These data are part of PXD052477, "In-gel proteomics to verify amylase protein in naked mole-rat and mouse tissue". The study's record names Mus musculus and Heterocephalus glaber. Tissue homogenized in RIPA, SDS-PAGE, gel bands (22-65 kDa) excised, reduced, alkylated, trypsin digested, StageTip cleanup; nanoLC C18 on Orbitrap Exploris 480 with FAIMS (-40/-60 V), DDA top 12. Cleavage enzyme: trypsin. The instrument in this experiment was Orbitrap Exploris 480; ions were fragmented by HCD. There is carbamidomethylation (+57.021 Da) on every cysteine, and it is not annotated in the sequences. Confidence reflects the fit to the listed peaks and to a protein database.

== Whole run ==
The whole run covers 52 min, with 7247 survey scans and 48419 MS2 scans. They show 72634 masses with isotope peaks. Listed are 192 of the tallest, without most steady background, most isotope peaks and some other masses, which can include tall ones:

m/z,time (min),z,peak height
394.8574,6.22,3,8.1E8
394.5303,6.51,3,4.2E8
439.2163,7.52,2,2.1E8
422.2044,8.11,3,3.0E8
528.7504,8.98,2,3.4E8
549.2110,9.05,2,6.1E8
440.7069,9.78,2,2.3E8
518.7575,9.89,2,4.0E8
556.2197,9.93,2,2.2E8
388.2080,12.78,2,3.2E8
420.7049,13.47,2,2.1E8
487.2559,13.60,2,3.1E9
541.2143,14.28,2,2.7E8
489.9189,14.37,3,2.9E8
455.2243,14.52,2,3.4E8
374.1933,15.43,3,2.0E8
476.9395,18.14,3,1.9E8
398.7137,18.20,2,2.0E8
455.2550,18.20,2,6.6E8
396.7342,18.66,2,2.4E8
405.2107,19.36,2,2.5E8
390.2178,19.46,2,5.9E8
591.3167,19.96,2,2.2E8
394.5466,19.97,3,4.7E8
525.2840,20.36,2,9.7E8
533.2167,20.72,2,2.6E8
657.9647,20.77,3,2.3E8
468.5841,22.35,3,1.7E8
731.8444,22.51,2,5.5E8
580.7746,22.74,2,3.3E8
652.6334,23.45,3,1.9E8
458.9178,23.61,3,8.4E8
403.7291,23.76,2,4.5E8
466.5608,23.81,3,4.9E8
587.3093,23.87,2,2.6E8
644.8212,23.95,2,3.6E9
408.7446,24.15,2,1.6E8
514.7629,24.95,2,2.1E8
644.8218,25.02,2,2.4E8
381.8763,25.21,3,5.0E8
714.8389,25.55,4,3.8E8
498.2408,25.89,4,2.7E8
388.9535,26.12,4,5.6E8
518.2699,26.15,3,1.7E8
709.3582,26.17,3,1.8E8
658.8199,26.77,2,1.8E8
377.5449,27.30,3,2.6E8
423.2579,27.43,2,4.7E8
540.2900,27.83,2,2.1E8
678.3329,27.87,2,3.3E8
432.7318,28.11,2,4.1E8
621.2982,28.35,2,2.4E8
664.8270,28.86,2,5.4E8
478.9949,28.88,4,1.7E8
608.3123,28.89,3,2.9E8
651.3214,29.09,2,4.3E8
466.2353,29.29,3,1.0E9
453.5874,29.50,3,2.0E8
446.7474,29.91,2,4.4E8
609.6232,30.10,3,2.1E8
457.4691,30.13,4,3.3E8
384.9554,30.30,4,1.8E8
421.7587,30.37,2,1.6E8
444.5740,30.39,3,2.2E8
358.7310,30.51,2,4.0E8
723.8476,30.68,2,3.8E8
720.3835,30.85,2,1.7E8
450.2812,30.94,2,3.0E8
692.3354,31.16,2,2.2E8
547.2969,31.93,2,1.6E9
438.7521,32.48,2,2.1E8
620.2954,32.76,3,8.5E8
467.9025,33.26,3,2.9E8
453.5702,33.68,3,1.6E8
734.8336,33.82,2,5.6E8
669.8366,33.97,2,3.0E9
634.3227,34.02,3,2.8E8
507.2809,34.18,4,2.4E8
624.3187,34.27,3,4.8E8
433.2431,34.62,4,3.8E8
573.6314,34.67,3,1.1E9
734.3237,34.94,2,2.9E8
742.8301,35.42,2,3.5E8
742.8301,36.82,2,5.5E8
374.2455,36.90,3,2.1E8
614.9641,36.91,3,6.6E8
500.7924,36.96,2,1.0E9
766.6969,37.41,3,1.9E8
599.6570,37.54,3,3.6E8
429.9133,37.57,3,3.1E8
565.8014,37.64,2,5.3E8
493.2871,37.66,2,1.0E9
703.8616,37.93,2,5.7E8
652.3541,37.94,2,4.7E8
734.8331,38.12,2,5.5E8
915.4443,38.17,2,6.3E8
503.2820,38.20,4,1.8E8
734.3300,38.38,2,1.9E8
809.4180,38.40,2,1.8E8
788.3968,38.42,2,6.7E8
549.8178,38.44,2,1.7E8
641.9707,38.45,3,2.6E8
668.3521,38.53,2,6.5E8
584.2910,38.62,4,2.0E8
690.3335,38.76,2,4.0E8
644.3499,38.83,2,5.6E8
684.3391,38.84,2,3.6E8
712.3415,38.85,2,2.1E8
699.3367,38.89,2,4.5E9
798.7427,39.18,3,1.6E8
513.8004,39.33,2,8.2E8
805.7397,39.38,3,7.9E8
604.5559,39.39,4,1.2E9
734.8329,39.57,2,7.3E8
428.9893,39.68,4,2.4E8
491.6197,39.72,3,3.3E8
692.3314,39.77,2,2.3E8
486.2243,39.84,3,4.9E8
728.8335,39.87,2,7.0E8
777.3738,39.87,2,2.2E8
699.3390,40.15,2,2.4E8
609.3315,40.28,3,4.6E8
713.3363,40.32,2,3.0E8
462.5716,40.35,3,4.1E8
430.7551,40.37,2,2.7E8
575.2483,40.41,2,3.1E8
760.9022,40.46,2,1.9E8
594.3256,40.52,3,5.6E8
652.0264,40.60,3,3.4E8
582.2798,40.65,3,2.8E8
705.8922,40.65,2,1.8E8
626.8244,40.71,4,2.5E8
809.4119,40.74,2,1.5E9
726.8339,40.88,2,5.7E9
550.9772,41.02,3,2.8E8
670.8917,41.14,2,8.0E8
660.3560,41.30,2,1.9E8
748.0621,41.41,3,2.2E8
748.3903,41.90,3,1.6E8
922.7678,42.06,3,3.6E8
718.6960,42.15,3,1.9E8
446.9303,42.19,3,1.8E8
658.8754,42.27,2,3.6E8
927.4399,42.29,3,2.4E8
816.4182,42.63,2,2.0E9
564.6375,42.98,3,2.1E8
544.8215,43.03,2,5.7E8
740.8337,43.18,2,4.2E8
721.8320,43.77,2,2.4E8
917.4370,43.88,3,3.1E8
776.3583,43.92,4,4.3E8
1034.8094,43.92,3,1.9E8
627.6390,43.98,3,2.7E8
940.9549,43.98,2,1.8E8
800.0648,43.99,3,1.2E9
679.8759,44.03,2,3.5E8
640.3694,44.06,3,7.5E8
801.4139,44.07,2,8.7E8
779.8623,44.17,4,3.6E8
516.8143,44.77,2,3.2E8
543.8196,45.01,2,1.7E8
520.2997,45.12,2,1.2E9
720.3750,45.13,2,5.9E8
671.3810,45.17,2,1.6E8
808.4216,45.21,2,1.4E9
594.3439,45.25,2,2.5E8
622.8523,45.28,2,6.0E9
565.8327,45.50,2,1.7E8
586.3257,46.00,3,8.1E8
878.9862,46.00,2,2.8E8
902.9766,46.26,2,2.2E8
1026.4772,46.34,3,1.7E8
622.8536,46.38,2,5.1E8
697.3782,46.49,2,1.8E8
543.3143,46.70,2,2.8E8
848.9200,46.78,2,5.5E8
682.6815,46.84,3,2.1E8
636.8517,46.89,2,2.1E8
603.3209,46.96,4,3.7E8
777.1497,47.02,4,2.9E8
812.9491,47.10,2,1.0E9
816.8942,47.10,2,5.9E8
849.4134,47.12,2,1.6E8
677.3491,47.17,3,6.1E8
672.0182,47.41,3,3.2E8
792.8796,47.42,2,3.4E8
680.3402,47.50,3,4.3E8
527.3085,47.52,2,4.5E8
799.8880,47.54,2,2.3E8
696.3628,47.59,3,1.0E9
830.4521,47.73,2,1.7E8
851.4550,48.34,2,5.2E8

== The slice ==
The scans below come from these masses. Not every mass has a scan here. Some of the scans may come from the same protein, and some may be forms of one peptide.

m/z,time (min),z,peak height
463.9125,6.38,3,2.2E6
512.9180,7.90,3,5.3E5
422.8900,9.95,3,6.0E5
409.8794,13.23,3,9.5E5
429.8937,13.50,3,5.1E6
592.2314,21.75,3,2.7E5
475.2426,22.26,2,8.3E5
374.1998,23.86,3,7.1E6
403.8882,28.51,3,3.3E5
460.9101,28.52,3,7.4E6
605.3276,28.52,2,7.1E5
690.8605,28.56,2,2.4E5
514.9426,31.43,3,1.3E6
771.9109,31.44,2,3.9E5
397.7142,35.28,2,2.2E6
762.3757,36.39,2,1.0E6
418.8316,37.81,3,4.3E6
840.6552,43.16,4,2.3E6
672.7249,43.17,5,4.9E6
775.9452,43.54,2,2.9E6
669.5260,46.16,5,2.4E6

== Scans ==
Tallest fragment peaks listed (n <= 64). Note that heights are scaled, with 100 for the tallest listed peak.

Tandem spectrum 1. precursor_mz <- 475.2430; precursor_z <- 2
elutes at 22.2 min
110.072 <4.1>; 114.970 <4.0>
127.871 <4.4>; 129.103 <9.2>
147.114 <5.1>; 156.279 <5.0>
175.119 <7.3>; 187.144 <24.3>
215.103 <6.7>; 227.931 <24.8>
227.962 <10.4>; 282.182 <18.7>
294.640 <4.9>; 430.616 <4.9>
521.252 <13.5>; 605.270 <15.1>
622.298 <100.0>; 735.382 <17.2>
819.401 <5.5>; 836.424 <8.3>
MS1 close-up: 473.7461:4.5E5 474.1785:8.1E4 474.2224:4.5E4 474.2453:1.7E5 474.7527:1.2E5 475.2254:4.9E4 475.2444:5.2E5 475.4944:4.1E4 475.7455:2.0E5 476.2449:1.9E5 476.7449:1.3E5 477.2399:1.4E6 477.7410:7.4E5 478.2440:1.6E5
Proposed peptides: {"DVIVCSTR": "fair"}
Protein: F-box and WD-40 domain protein 21 (Fbxw21, Q8BI38, Mus musculus), if the peptide is right
Peaks accounted for: y5 (622.298); y6 (735.382); y5-NH3 (605.270); y1 (175.119); b2 (215.103)

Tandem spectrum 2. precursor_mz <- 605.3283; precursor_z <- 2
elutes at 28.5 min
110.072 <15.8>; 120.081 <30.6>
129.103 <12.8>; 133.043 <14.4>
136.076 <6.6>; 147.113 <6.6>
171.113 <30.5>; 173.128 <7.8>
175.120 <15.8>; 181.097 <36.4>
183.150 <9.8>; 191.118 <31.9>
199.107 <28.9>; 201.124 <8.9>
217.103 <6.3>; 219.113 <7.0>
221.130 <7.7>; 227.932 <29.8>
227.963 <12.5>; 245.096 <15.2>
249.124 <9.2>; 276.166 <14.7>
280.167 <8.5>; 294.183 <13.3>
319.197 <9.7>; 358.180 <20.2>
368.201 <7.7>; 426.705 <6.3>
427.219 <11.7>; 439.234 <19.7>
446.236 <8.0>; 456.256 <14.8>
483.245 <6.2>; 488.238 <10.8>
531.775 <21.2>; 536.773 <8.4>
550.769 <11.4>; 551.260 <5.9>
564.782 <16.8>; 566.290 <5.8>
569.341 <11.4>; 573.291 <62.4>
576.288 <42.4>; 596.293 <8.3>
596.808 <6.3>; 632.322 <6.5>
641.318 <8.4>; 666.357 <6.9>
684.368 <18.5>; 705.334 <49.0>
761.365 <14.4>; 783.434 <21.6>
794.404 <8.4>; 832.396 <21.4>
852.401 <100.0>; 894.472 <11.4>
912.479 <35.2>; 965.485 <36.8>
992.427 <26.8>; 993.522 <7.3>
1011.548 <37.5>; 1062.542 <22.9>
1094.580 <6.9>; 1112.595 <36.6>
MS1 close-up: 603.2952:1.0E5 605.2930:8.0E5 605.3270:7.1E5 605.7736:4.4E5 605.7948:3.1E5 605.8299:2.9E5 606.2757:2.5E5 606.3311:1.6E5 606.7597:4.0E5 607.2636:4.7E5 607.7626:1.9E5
Proposed peptides: {"PTVEVDLHTAK": "firm"}
Protein: phosphopyruvate hydratase (Eno2, G5CAR8, Heterocephalus glaber)
Peaks accounted for: y9 (1011.548); y10 (1112.595); b2-H2O (181.097); y8 (912.479); a2 (171.113); b2 (199.107); y7 (783.434); y4-NH3 (439.234); y6 (684.368); immonium H (110.072); y4 (456.256); y5-H2O(2+) (276.166); y1-H2O (129.103); b4 (427.219); y8-H2O (894.472); y5 (569.341); y3 (319.197); y2-NH3 (201.124); b3-H2O (280.167); b6 (641.318); b8(2+) (446.236); y6-H2O (666.357); y10-H2O (1094.580); y1 (147.113); precursor-NH3(2+) (596.808)

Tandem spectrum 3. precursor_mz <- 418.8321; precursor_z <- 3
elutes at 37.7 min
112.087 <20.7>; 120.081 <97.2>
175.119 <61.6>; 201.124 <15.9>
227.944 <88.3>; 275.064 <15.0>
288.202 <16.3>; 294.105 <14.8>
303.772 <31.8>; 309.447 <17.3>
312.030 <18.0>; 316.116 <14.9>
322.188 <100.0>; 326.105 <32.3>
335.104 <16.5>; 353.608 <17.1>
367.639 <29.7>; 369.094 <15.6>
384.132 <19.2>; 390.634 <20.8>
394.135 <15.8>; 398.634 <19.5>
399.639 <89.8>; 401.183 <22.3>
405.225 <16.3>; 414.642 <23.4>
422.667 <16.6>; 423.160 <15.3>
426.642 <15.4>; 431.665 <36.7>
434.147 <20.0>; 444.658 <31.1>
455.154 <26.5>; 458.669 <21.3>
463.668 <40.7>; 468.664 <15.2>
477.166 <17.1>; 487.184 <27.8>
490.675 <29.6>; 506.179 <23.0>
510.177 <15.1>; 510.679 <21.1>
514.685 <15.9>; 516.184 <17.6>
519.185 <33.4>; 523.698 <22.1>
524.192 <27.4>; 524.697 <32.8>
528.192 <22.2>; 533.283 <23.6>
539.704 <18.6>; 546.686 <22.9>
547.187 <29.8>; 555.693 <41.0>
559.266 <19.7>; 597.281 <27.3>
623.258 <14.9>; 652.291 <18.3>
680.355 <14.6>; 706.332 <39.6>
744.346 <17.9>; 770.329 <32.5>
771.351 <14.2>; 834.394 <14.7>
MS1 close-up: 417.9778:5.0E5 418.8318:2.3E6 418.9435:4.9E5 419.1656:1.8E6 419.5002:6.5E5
Proposed peptides: no reliable match

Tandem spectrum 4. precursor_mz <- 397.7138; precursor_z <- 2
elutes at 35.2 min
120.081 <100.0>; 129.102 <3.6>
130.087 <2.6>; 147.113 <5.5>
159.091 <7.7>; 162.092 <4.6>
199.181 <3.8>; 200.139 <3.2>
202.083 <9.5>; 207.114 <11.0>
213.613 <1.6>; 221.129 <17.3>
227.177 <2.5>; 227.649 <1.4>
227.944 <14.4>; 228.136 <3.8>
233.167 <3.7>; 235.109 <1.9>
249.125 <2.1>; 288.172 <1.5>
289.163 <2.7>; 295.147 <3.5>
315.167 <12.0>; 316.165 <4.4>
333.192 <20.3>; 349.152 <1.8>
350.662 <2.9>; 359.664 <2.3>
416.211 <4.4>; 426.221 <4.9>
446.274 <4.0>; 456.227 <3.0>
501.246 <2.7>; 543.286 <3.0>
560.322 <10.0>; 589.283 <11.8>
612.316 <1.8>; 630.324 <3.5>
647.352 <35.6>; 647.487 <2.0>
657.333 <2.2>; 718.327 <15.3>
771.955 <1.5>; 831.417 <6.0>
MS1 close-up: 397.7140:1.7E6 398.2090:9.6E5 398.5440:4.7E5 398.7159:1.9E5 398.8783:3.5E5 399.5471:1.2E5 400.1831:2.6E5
Proposed peptides: unidentified

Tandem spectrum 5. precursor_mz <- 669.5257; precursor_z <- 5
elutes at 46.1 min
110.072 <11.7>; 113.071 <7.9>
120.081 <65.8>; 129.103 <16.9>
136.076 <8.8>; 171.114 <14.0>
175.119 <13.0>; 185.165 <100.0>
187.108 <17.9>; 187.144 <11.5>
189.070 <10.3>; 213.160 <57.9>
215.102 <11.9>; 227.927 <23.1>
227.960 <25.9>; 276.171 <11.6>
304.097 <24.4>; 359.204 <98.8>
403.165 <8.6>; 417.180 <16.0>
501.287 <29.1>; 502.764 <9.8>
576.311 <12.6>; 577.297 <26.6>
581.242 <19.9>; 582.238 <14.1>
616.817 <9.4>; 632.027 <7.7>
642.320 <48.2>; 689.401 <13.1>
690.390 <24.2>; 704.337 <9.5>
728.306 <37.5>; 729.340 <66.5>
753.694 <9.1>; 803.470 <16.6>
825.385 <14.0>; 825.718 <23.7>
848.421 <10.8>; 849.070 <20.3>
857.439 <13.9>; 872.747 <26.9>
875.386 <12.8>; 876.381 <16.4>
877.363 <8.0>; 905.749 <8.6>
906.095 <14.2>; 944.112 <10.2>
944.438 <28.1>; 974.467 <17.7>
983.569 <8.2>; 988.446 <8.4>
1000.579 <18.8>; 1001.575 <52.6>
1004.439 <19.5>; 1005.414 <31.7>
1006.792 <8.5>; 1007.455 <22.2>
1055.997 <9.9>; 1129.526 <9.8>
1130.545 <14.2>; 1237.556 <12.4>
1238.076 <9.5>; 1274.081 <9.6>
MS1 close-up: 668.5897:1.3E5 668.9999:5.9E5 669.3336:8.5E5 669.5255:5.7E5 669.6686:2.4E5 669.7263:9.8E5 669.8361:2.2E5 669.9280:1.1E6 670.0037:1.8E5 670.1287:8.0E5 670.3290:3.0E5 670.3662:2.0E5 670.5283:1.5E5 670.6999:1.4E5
Proposed peptides: {"IVIGMDVAASEFYHDGKYDLDFKSPADPSR": "firm"}
Protein: phosphopyruvate hydratase (Eno2, G5CAR8, Heterocephalus glaber)
Peaks accounted for: a2 (185.165); y3 (359.204); y7 (729.340); immonium F (120.081); b2 (213.160); y6 (642.320); y25(3+) iso1 (944.438); y23(3+) (872.747); internal GMD (304.097); y21(3+) iso1 (825.718); y22(3+) (849.070); internal DV-CO (187.108); y17(2+) (974.467); internal IGMD (417.180); internal IG (171.114); y21(3+) (825.385); y8 (857.439); y1 (175.119); y21(2+) (1237.556); internal DV (215.102); immonium H (110.072); internal FK (276.171); y15(2+) (848.421); internal GM (189.070); y25(3+) (944.112); y18(2+) (1055.997); y9(2+) (502.764); y19(2+) (1129.526); y18(3+) (704.337); y11(2+) (616.817); immonium Y (136.076); internal GMDV (403.165); y24(3+) (905.749); y27(3+) (1006.792)

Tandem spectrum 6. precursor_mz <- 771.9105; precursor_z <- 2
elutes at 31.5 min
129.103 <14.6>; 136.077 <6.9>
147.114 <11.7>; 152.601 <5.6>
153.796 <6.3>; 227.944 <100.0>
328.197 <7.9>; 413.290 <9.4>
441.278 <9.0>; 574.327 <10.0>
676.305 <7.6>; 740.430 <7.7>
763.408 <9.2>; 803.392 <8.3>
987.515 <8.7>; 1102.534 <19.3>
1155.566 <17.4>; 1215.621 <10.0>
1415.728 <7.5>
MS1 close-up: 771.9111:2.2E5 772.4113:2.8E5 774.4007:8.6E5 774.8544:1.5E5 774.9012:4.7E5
Proposed peptides: {"KGAAIDALNDGELQK": "firm"}
Protein: Hsc70-interacting protein (ST13, A0A0P6JH57, Heterocephalus glaber)
Peaks accounted for: y10 (1102.534); b12 (1155.566); y1-H2O (129.103); y1 (147.114); y11 (1215.621); y5 (574.327); a5 (413.290); precursor-NH3(2+) (763.408); b5 (441.278); y9 (987.515); y7 (803.392); b4 (328.197); b8 (740.430)

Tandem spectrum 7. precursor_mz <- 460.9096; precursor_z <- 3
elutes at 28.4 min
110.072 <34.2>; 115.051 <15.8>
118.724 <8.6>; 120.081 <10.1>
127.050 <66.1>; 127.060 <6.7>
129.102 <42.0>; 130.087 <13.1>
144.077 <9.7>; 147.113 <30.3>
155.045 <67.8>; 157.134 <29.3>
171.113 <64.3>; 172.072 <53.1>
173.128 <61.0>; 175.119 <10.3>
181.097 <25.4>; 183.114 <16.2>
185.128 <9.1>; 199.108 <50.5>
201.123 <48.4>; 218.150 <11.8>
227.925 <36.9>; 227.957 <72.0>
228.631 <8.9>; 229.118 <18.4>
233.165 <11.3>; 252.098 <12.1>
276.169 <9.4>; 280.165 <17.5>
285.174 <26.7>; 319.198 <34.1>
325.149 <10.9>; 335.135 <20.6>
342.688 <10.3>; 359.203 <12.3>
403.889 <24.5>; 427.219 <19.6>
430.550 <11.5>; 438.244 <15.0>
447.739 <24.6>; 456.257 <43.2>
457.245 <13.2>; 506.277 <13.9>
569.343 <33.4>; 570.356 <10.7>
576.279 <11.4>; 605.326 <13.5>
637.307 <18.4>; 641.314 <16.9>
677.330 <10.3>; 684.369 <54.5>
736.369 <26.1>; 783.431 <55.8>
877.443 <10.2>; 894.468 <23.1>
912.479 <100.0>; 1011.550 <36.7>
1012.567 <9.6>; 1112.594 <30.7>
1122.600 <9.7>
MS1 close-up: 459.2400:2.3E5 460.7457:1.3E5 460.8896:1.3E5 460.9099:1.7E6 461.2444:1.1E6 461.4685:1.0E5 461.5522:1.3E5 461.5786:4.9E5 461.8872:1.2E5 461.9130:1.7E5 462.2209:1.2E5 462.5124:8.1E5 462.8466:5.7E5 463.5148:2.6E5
Against scan 2, the neutral mass is about 171.06 Da heavier. The two peak together, so the shorter may have broken off the longer in the ion source. Recurring here: that scan's y3, y4, y5, y6, y7, y8, y9 and y10.
Proposed peptides: {"GNPTVEVDLHTAK": "firm"}
Protein: phosphopyruvate hydratase (Eno2, G5CAR8, Heterocephalus glaber)
Peaks accounted for: y8 (912.479); b2-NH3 (155.045); internal PT-CO (171.113); y7 (783.431); y6 (684.369); b2 (172.072); internal PT (199.108); y2-NH3 (201.123); y4 (456.257); y1-H2O (129.102); y9 (1011.550); immonium H (110.072); y3 (319.198); y5 (569.343); y10 (1112.594); y1 (147.113); y5(2+) (285.174); internal PT-H2O (181.097); y8-H2O(2+) (447.739); y11(3+) (403.889); y8-H2O (894.468); internal PTVE (427.219); internal VE (229.118); internal PTVEVD (641.314); y4-H2O (438.244); y9(2+) (506.277); y11(2+) (605.326); y1-NH3 (130.087); b3-NH3 (252.098); y2 (218.150); y6(2+) (342.688); a2 (144.077); y5-H2O(2+) (276.169); y4(2+) (228.631)

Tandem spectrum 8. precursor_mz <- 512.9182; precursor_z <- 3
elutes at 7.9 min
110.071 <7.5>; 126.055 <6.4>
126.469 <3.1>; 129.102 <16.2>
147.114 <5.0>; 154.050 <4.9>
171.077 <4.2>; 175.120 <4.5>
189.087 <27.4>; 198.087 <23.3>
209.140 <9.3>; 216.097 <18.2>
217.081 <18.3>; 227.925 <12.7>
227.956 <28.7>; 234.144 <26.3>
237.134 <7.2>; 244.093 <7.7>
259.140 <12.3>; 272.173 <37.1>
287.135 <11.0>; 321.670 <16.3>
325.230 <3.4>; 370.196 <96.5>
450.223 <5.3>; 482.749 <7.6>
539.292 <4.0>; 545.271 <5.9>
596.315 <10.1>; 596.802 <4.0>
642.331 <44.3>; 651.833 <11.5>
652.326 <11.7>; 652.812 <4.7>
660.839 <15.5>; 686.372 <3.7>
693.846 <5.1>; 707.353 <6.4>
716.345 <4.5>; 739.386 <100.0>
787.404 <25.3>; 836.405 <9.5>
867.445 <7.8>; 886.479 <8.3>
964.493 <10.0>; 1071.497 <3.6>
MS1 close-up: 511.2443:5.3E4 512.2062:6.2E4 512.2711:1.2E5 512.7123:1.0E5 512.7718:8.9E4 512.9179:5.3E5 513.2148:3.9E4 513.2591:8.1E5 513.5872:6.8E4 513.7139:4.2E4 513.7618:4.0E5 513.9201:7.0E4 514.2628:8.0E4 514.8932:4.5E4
Proposed peptides: {"SEENIKEEKTDSK": "firm"}
Protein: Hsc70-interacting protein (ST13, A0A0P6JH57, Heterocephalus glaber)
Peaks accounted for: a2 (189.087); y2 (234.144); b2 (217.081); y1-H2O (129.102); y11(2+) (660.839); y11-NH3(2+) (652.326); y11-H2O(2+) (651.833); y10(2+) (596.315); y8 (964.493); y7 (836.405); y8(2+) (482.749); y6 (707.353); y4 (450.223); y1 (147.114); y12-H2O(2+) (716.345); y9(2+) (539.292)

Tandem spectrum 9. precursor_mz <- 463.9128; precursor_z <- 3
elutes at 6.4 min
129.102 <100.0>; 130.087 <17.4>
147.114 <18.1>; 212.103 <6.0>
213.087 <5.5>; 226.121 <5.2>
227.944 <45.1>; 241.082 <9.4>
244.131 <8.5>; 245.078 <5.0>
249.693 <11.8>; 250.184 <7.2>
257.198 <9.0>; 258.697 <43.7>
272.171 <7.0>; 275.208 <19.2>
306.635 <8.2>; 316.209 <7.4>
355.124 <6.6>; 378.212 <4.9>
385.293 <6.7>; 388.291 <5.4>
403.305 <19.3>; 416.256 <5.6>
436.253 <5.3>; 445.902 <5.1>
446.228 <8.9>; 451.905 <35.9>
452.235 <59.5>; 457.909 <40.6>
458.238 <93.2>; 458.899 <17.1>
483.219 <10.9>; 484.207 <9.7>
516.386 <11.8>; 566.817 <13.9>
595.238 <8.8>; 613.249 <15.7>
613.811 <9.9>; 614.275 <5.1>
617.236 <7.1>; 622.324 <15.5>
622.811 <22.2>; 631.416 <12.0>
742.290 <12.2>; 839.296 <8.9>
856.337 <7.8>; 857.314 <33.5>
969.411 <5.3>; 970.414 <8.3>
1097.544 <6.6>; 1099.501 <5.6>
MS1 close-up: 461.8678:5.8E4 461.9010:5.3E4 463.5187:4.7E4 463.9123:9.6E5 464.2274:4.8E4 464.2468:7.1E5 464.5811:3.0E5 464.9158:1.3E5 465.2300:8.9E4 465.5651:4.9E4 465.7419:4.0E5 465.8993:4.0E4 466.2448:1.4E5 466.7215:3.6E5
Proposed peptides: unassigned

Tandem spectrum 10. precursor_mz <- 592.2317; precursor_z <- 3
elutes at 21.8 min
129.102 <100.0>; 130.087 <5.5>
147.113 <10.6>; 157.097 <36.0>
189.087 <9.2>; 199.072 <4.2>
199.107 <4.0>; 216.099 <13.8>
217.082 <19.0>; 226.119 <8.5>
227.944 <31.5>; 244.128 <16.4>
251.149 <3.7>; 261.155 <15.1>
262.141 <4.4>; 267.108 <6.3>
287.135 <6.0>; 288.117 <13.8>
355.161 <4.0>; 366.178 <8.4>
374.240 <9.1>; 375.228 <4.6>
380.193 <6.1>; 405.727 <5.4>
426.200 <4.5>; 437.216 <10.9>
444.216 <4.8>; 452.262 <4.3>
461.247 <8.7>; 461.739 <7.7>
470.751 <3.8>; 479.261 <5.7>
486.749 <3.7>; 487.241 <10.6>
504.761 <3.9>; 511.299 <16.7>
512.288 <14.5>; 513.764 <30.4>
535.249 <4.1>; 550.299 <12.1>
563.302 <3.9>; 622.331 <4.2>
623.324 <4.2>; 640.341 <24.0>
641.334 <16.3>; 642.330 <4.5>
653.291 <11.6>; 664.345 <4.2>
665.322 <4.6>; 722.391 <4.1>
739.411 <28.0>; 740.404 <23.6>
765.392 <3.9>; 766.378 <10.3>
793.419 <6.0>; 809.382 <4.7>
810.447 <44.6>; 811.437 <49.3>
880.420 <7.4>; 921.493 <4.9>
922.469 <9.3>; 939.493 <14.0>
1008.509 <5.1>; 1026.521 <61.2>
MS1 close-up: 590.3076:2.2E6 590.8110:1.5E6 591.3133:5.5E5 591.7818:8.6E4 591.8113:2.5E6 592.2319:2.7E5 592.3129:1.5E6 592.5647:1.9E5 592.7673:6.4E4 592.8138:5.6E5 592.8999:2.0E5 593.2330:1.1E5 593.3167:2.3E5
Proposed peptides: no confident match

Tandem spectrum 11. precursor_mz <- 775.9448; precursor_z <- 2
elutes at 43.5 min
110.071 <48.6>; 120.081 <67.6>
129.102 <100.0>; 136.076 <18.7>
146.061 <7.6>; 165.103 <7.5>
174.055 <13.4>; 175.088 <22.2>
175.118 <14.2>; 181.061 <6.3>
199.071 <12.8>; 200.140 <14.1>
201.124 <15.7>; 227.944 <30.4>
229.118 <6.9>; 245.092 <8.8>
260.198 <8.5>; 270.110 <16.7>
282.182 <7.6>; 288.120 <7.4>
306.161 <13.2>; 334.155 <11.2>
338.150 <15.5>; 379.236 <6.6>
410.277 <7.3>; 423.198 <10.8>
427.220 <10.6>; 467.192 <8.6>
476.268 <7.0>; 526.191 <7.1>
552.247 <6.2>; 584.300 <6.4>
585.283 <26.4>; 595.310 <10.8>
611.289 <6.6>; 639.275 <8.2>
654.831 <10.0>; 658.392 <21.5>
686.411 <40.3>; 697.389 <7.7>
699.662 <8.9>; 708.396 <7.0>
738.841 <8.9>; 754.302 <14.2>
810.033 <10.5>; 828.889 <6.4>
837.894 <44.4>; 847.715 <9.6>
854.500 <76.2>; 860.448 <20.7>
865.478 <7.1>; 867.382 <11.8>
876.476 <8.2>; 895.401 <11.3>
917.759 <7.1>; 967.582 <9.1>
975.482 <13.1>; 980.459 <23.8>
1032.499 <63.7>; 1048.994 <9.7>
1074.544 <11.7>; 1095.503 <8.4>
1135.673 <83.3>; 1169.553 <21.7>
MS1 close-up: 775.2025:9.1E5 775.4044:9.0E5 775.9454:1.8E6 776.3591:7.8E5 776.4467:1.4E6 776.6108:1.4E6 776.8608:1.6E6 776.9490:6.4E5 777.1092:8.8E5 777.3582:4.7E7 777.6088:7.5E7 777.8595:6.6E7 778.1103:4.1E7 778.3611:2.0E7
Proposed peptides: {"(ac)-SSAKPAIPAPLTDLK": "firm"}
Protein: aldehyde dehydrogenase (NAD(+)) (LOC101696832, A0AAX6RPB0, Heterocephalus glaber)
Peaks accounted for: y1-H2O (129.102); y11 (1135.673); y8 (854.500); y6 (686.411); b3-H2O (270.110); b2-H2O (199.071); internal PAPLTD (595.310); internal PLTD (427.220); y9 (967.582); y2 (260.198); b7 (697.389); internal PAI (282.182); b3 (288.120); internal KPAI (410.277); b9 (865.478); y4 (476.268); internal PAIP (379.236); b6 (584.300)
Likely also present: FWEVISDEHGIDPTGSYHGDSDLQLER, charge 4, m/z 776.36; its peaks: y1 (175.118); b2 (334.155); y5 (658.392); y7 (860.448); y8 (975.482); y9 (1032.499); y10 (1169.553)

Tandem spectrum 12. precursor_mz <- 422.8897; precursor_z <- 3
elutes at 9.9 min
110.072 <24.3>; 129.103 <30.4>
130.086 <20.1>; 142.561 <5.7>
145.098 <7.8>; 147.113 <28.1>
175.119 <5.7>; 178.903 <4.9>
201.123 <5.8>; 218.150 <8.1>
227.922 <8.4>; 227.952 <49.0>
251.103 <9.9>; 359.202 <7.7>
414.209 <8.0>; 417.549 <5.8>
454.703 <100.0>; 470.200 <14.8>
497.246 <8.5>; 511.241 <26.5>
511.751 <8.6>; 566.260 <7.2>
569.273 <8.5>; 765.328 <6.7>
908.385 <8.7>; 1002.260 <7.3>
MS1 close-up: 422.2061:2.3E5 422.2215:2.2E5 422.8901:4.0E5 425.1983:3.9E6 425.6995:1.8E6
Proposed peptides: unidentified

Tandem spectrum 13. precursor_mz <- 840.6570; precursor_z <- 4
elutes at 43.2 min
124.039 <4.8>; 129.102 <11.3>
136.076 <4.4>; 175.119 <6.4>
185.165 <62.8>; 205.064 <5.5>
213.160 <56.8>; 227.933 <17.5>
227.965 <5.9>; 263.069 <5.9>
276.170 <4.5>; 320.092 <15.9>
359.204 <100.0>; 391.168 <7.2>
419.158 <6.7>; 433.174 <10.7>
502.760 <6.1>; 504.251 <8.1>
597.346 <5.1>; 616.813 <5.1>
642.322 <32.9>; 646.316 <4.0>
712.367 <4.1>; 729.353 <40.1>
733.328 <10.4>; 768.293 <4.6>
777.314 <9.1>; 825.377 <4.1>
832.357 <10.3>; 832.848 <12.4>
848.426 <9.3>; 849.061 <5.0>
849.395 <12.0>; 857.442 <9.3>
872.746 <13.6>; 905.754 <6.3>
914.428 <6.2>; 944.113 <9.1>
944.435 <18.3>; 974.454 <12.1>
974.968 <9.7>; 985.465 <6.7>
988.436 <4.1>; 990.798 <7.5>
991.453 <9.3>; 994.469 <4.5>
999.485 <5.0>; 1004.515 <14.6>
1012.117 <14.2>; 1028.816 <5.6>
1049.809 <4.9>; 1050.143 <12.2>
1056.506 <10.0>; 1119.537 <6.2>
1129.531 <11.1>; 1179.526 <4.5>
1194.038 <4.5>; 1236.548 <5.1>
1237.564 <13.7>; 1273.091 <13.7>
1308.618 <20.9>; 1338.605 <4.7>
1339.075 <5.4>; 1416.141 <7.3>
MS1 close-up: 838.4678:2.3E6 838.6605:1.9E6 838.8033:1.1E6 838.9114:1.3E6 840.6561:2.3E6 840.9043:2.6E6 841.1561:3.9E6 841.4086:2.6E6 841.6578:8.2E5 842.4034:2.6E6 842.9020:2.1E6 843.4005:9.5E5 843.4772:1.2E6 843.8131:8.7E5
Relative to scan 5, the neutral mass is about 16.01 Da heavier. The peaks in common include that scan's y17(2+), y19(2+), y21(2+), y21(3+), y22(3+), y23(3+), y24(3+) and y25(3+). Moved by the same mass, divided by the ion's charge: that scan's y27(3+) to 1012.117.
Proposed peptides: {"IVIGM(ox)DVAASEFYHDGKYDLDFKSPADPSR": "firm"}
Protein: phosphopyruvate hydratase (Eno2, G5CAR8, Heterocephalus glaber)
Peaks accounted for: y3 (359.204); a2 (185.165); b2 (213.160); y7 (729.353); y6 (642.322); y23(2+) (1308.618); internal GM(ox)D (320.092); y9 (1004.515); y27(3+) (1012.117); y21(2+) (1237.564); y22(2+) (1273.091); y23(3+) (872.746); y28(3+) iso1 (1050.143); y17(2+) (974.454); y22(3+) iso1 (849.395); y19(2+) (1129.531); internal IGM(ox)D (433.174); y8 (857.442); y15(2+) (848.426); y25(3+) (944.113); y13(3+) (504.251); internal GM(ox)DV (419.158); y1 (175.119); y24(3+) (905.754); y10 (1119.537); y9(2+) (502.760); internal M(ox)D (263.069); internal GM(ox) (205.064); y11(2+) (616.813); y22(3+) (849.061); y28(3+) (1049.809); internal FK (276.170); y20(2+) (1194.038); immonium Y (136.076); y21(3+) (825.377)

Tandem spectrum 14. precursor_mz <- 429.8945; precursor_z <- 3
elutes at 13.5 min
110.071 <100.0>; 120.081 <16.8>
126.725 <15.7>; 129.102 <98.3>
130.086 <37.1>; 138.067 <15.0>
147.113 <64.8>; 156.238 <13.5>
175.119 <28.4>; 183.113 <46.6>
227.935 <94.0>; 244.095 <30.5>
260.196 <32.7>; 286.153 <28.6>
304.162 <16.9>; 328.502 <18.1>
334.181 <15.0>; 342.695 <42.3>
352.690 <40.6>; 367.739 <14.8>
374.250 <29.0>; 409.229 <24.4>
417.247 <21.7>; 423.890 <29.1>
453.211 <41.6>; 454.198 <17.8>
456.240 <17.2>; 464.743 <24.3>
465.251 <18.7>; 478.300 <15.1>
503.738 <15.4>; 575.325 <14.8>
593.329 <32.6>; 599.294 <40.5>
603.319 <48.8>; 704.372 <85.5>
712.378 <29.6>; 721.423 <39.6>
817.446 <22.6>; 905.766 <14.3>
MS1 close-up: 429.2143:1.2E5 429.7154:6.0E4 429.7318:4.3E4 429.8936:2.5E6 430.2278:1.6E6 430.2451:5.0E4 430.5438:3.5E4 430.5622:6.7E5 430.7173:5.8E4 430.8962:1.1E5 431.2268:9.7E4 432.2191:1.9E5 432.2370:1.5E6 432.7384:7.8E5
Proposed peptides: unknown
A peptide near this m/z would explain some peaks: HKDAFLK, charge 2, m/z 429.75; its peaks: y1 (147.113); y2 (260.196); y4 (478.300); y5 (593.329); b5 (599.294); b6 (712.378); y6 (721.423)

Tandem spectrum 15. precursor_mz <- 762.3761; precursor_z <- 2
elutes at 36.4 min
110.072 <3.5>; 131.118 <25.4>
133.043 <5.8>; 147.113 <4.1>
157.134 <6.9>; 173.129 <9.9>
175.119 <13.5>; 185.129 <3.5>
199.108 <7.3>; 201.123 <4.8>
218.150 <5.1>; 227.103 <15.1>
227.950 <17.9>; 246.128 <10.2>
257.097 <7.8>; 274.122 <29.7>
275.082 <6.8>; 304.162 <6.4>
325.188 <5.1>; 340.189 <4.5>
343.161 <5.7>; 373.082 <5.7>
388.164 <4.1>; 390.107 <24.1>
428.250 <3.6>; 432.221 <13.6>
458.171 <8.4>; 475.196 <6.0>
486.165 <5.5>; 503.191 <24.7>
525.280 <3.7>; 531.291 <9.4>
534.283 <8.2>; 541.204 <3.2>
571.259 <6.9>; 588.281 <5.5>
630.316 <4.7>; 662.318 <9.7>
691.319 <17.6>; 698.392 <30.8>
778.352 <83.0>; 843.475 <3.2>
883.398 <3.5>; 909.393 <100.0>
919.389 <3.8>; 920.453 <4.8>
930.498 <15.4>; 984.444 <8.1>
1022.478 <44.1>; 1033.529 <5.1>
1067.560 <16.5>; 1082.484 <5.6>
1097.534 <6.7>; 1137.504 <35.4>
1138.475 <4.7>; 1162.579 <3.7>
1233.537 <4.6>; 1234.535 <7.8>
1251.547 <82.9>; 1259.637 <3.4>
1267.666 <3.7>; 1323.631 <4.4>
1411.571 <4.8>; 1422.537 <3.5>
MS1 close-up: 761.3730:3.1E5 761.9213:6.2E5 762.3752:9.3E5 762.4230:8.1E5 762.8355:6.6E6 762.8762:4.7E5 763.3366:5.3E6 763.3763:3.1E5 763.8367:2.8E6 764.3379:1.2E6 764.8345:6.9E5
Proposed peptides: not identified

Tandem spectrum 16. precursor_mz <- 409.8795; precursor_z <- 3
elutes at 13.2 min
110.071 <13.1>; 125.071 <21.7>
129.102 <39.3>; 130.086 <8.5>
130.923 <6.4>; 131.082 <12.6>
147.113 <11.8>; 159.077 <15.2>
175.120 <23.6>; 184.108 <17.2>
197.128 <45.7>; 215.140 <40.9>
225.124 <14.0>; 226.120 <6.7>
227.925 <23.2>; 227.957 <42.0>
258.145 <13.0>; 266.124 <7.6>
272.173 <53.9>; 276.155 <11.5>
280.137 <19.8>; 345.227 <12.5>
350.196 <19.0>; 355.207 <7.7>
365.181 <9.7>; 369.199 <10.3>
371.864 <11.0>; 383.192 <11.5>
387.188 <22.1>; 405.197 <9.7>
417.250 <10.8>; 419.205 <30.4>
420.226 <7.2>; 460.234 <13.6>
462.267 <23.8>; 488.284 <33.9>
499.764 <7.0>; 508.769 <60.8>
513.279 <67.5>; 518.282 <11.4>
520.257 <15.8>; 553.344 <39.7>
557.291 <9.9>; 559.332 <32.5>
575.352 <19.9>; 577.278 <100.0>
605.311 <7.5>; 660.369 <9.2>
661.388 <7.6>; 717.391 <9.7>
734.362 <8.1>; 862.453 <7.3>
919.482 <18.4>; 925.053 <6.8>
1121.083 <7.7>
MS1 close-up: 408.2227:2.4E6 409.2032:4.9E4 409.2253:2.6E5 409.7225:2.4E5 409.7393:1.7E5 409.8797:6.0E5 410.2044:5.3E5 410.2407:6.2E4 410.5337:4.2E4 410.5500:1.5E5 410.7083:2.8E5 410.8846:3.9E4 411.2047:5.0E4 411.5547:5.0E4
Proposed peptides: {"NPPGKESLEEK": "firm"}
Protein: Cell cycle control protein 50A (Tmem30a, Q8VEK0, Mus musculus)
Peaks accounted for: y9(2+) (508.769); y1-H2O (129.102); y3-H2O (387.188); y8 (919.482); a2 (184.108); y8(2+) (460.234); y2-H2O (258.145); y1 (147.113); y2 (276.155); y4 (518.282); y10(3+) (371.864); y10(2+) (557.291); y3 (405.197); y1-NH3 (130.086); y6 (734.362); y5 (605.311); y7 (862.453); y9-H2O(2+) (499.764)

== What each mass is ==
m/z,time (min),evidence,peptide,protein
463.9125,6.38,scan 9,unlabelled,-
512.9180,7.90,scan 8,SEENIKEEKTDSK,ST13
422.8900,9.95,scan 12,unlabelled,-
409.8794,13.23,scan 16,NPPGKESLEEK,Tmem30a
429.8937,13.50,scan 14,unlabelled,-
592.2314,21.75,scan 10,unlabelled,-
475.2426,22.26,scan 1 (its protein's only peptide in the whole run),DVIVCSTR (uncertain),"Fbxw21, if the peptide is right (rests on one peptide)"
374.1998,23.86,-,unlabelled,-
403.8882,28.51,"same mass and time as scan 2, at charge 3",PTVEVDLHTAK,Eno2
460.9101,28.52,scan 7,GNPTVEVDLHTAK,Eno2
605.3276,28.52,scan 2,PTVEVDLHTAK,Eno2
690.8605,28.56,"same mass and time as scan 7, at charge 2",GNPTVEVDLHTAK,Eno2
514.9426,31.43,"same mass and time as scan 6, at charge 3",KGAAIDALNDGELQK,ST13
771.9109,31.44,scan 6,KGAAIDALNDGELQK,ST13
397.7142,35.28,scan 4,unlabelled,-
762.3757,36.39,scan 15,unlabelled,-
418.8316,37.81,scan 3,unlabelled,-
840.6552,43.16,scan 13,IVIGM(ox)DVAASEFYHDGKYDLDFKSPADPSR,Eno2
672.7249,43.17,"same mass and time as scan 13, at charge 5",IVIGM(ox)DVAASEFYHDGKYDLDFKSPADPSR,Eno2
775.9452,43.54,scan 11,(ac)-SSAKPAIPAPLTDLK,aldehyde dehydrogenase (NAD(+)) (A0AAX6RPB0)
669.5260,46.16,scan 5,IVIGMDVAASEFYHDGKYDLDFKSPADPSR,Eno2

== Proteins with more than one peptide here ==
- Scans 2, 5, 7 and 13: 3 peptides of phosphopyruvate hydratase (Eno2, G5CAR8, Heterocephalus glaber). These scans cover residues 16-28 and 240-269 of its 434 residues.
- Scans 6 and 8: 2 peptides of Hsc70-interacting protein (ST13, A0A0P6JH57, Heterocephalus glaber). These scans cover residues 51-63 and 118-132 of its 366 residues.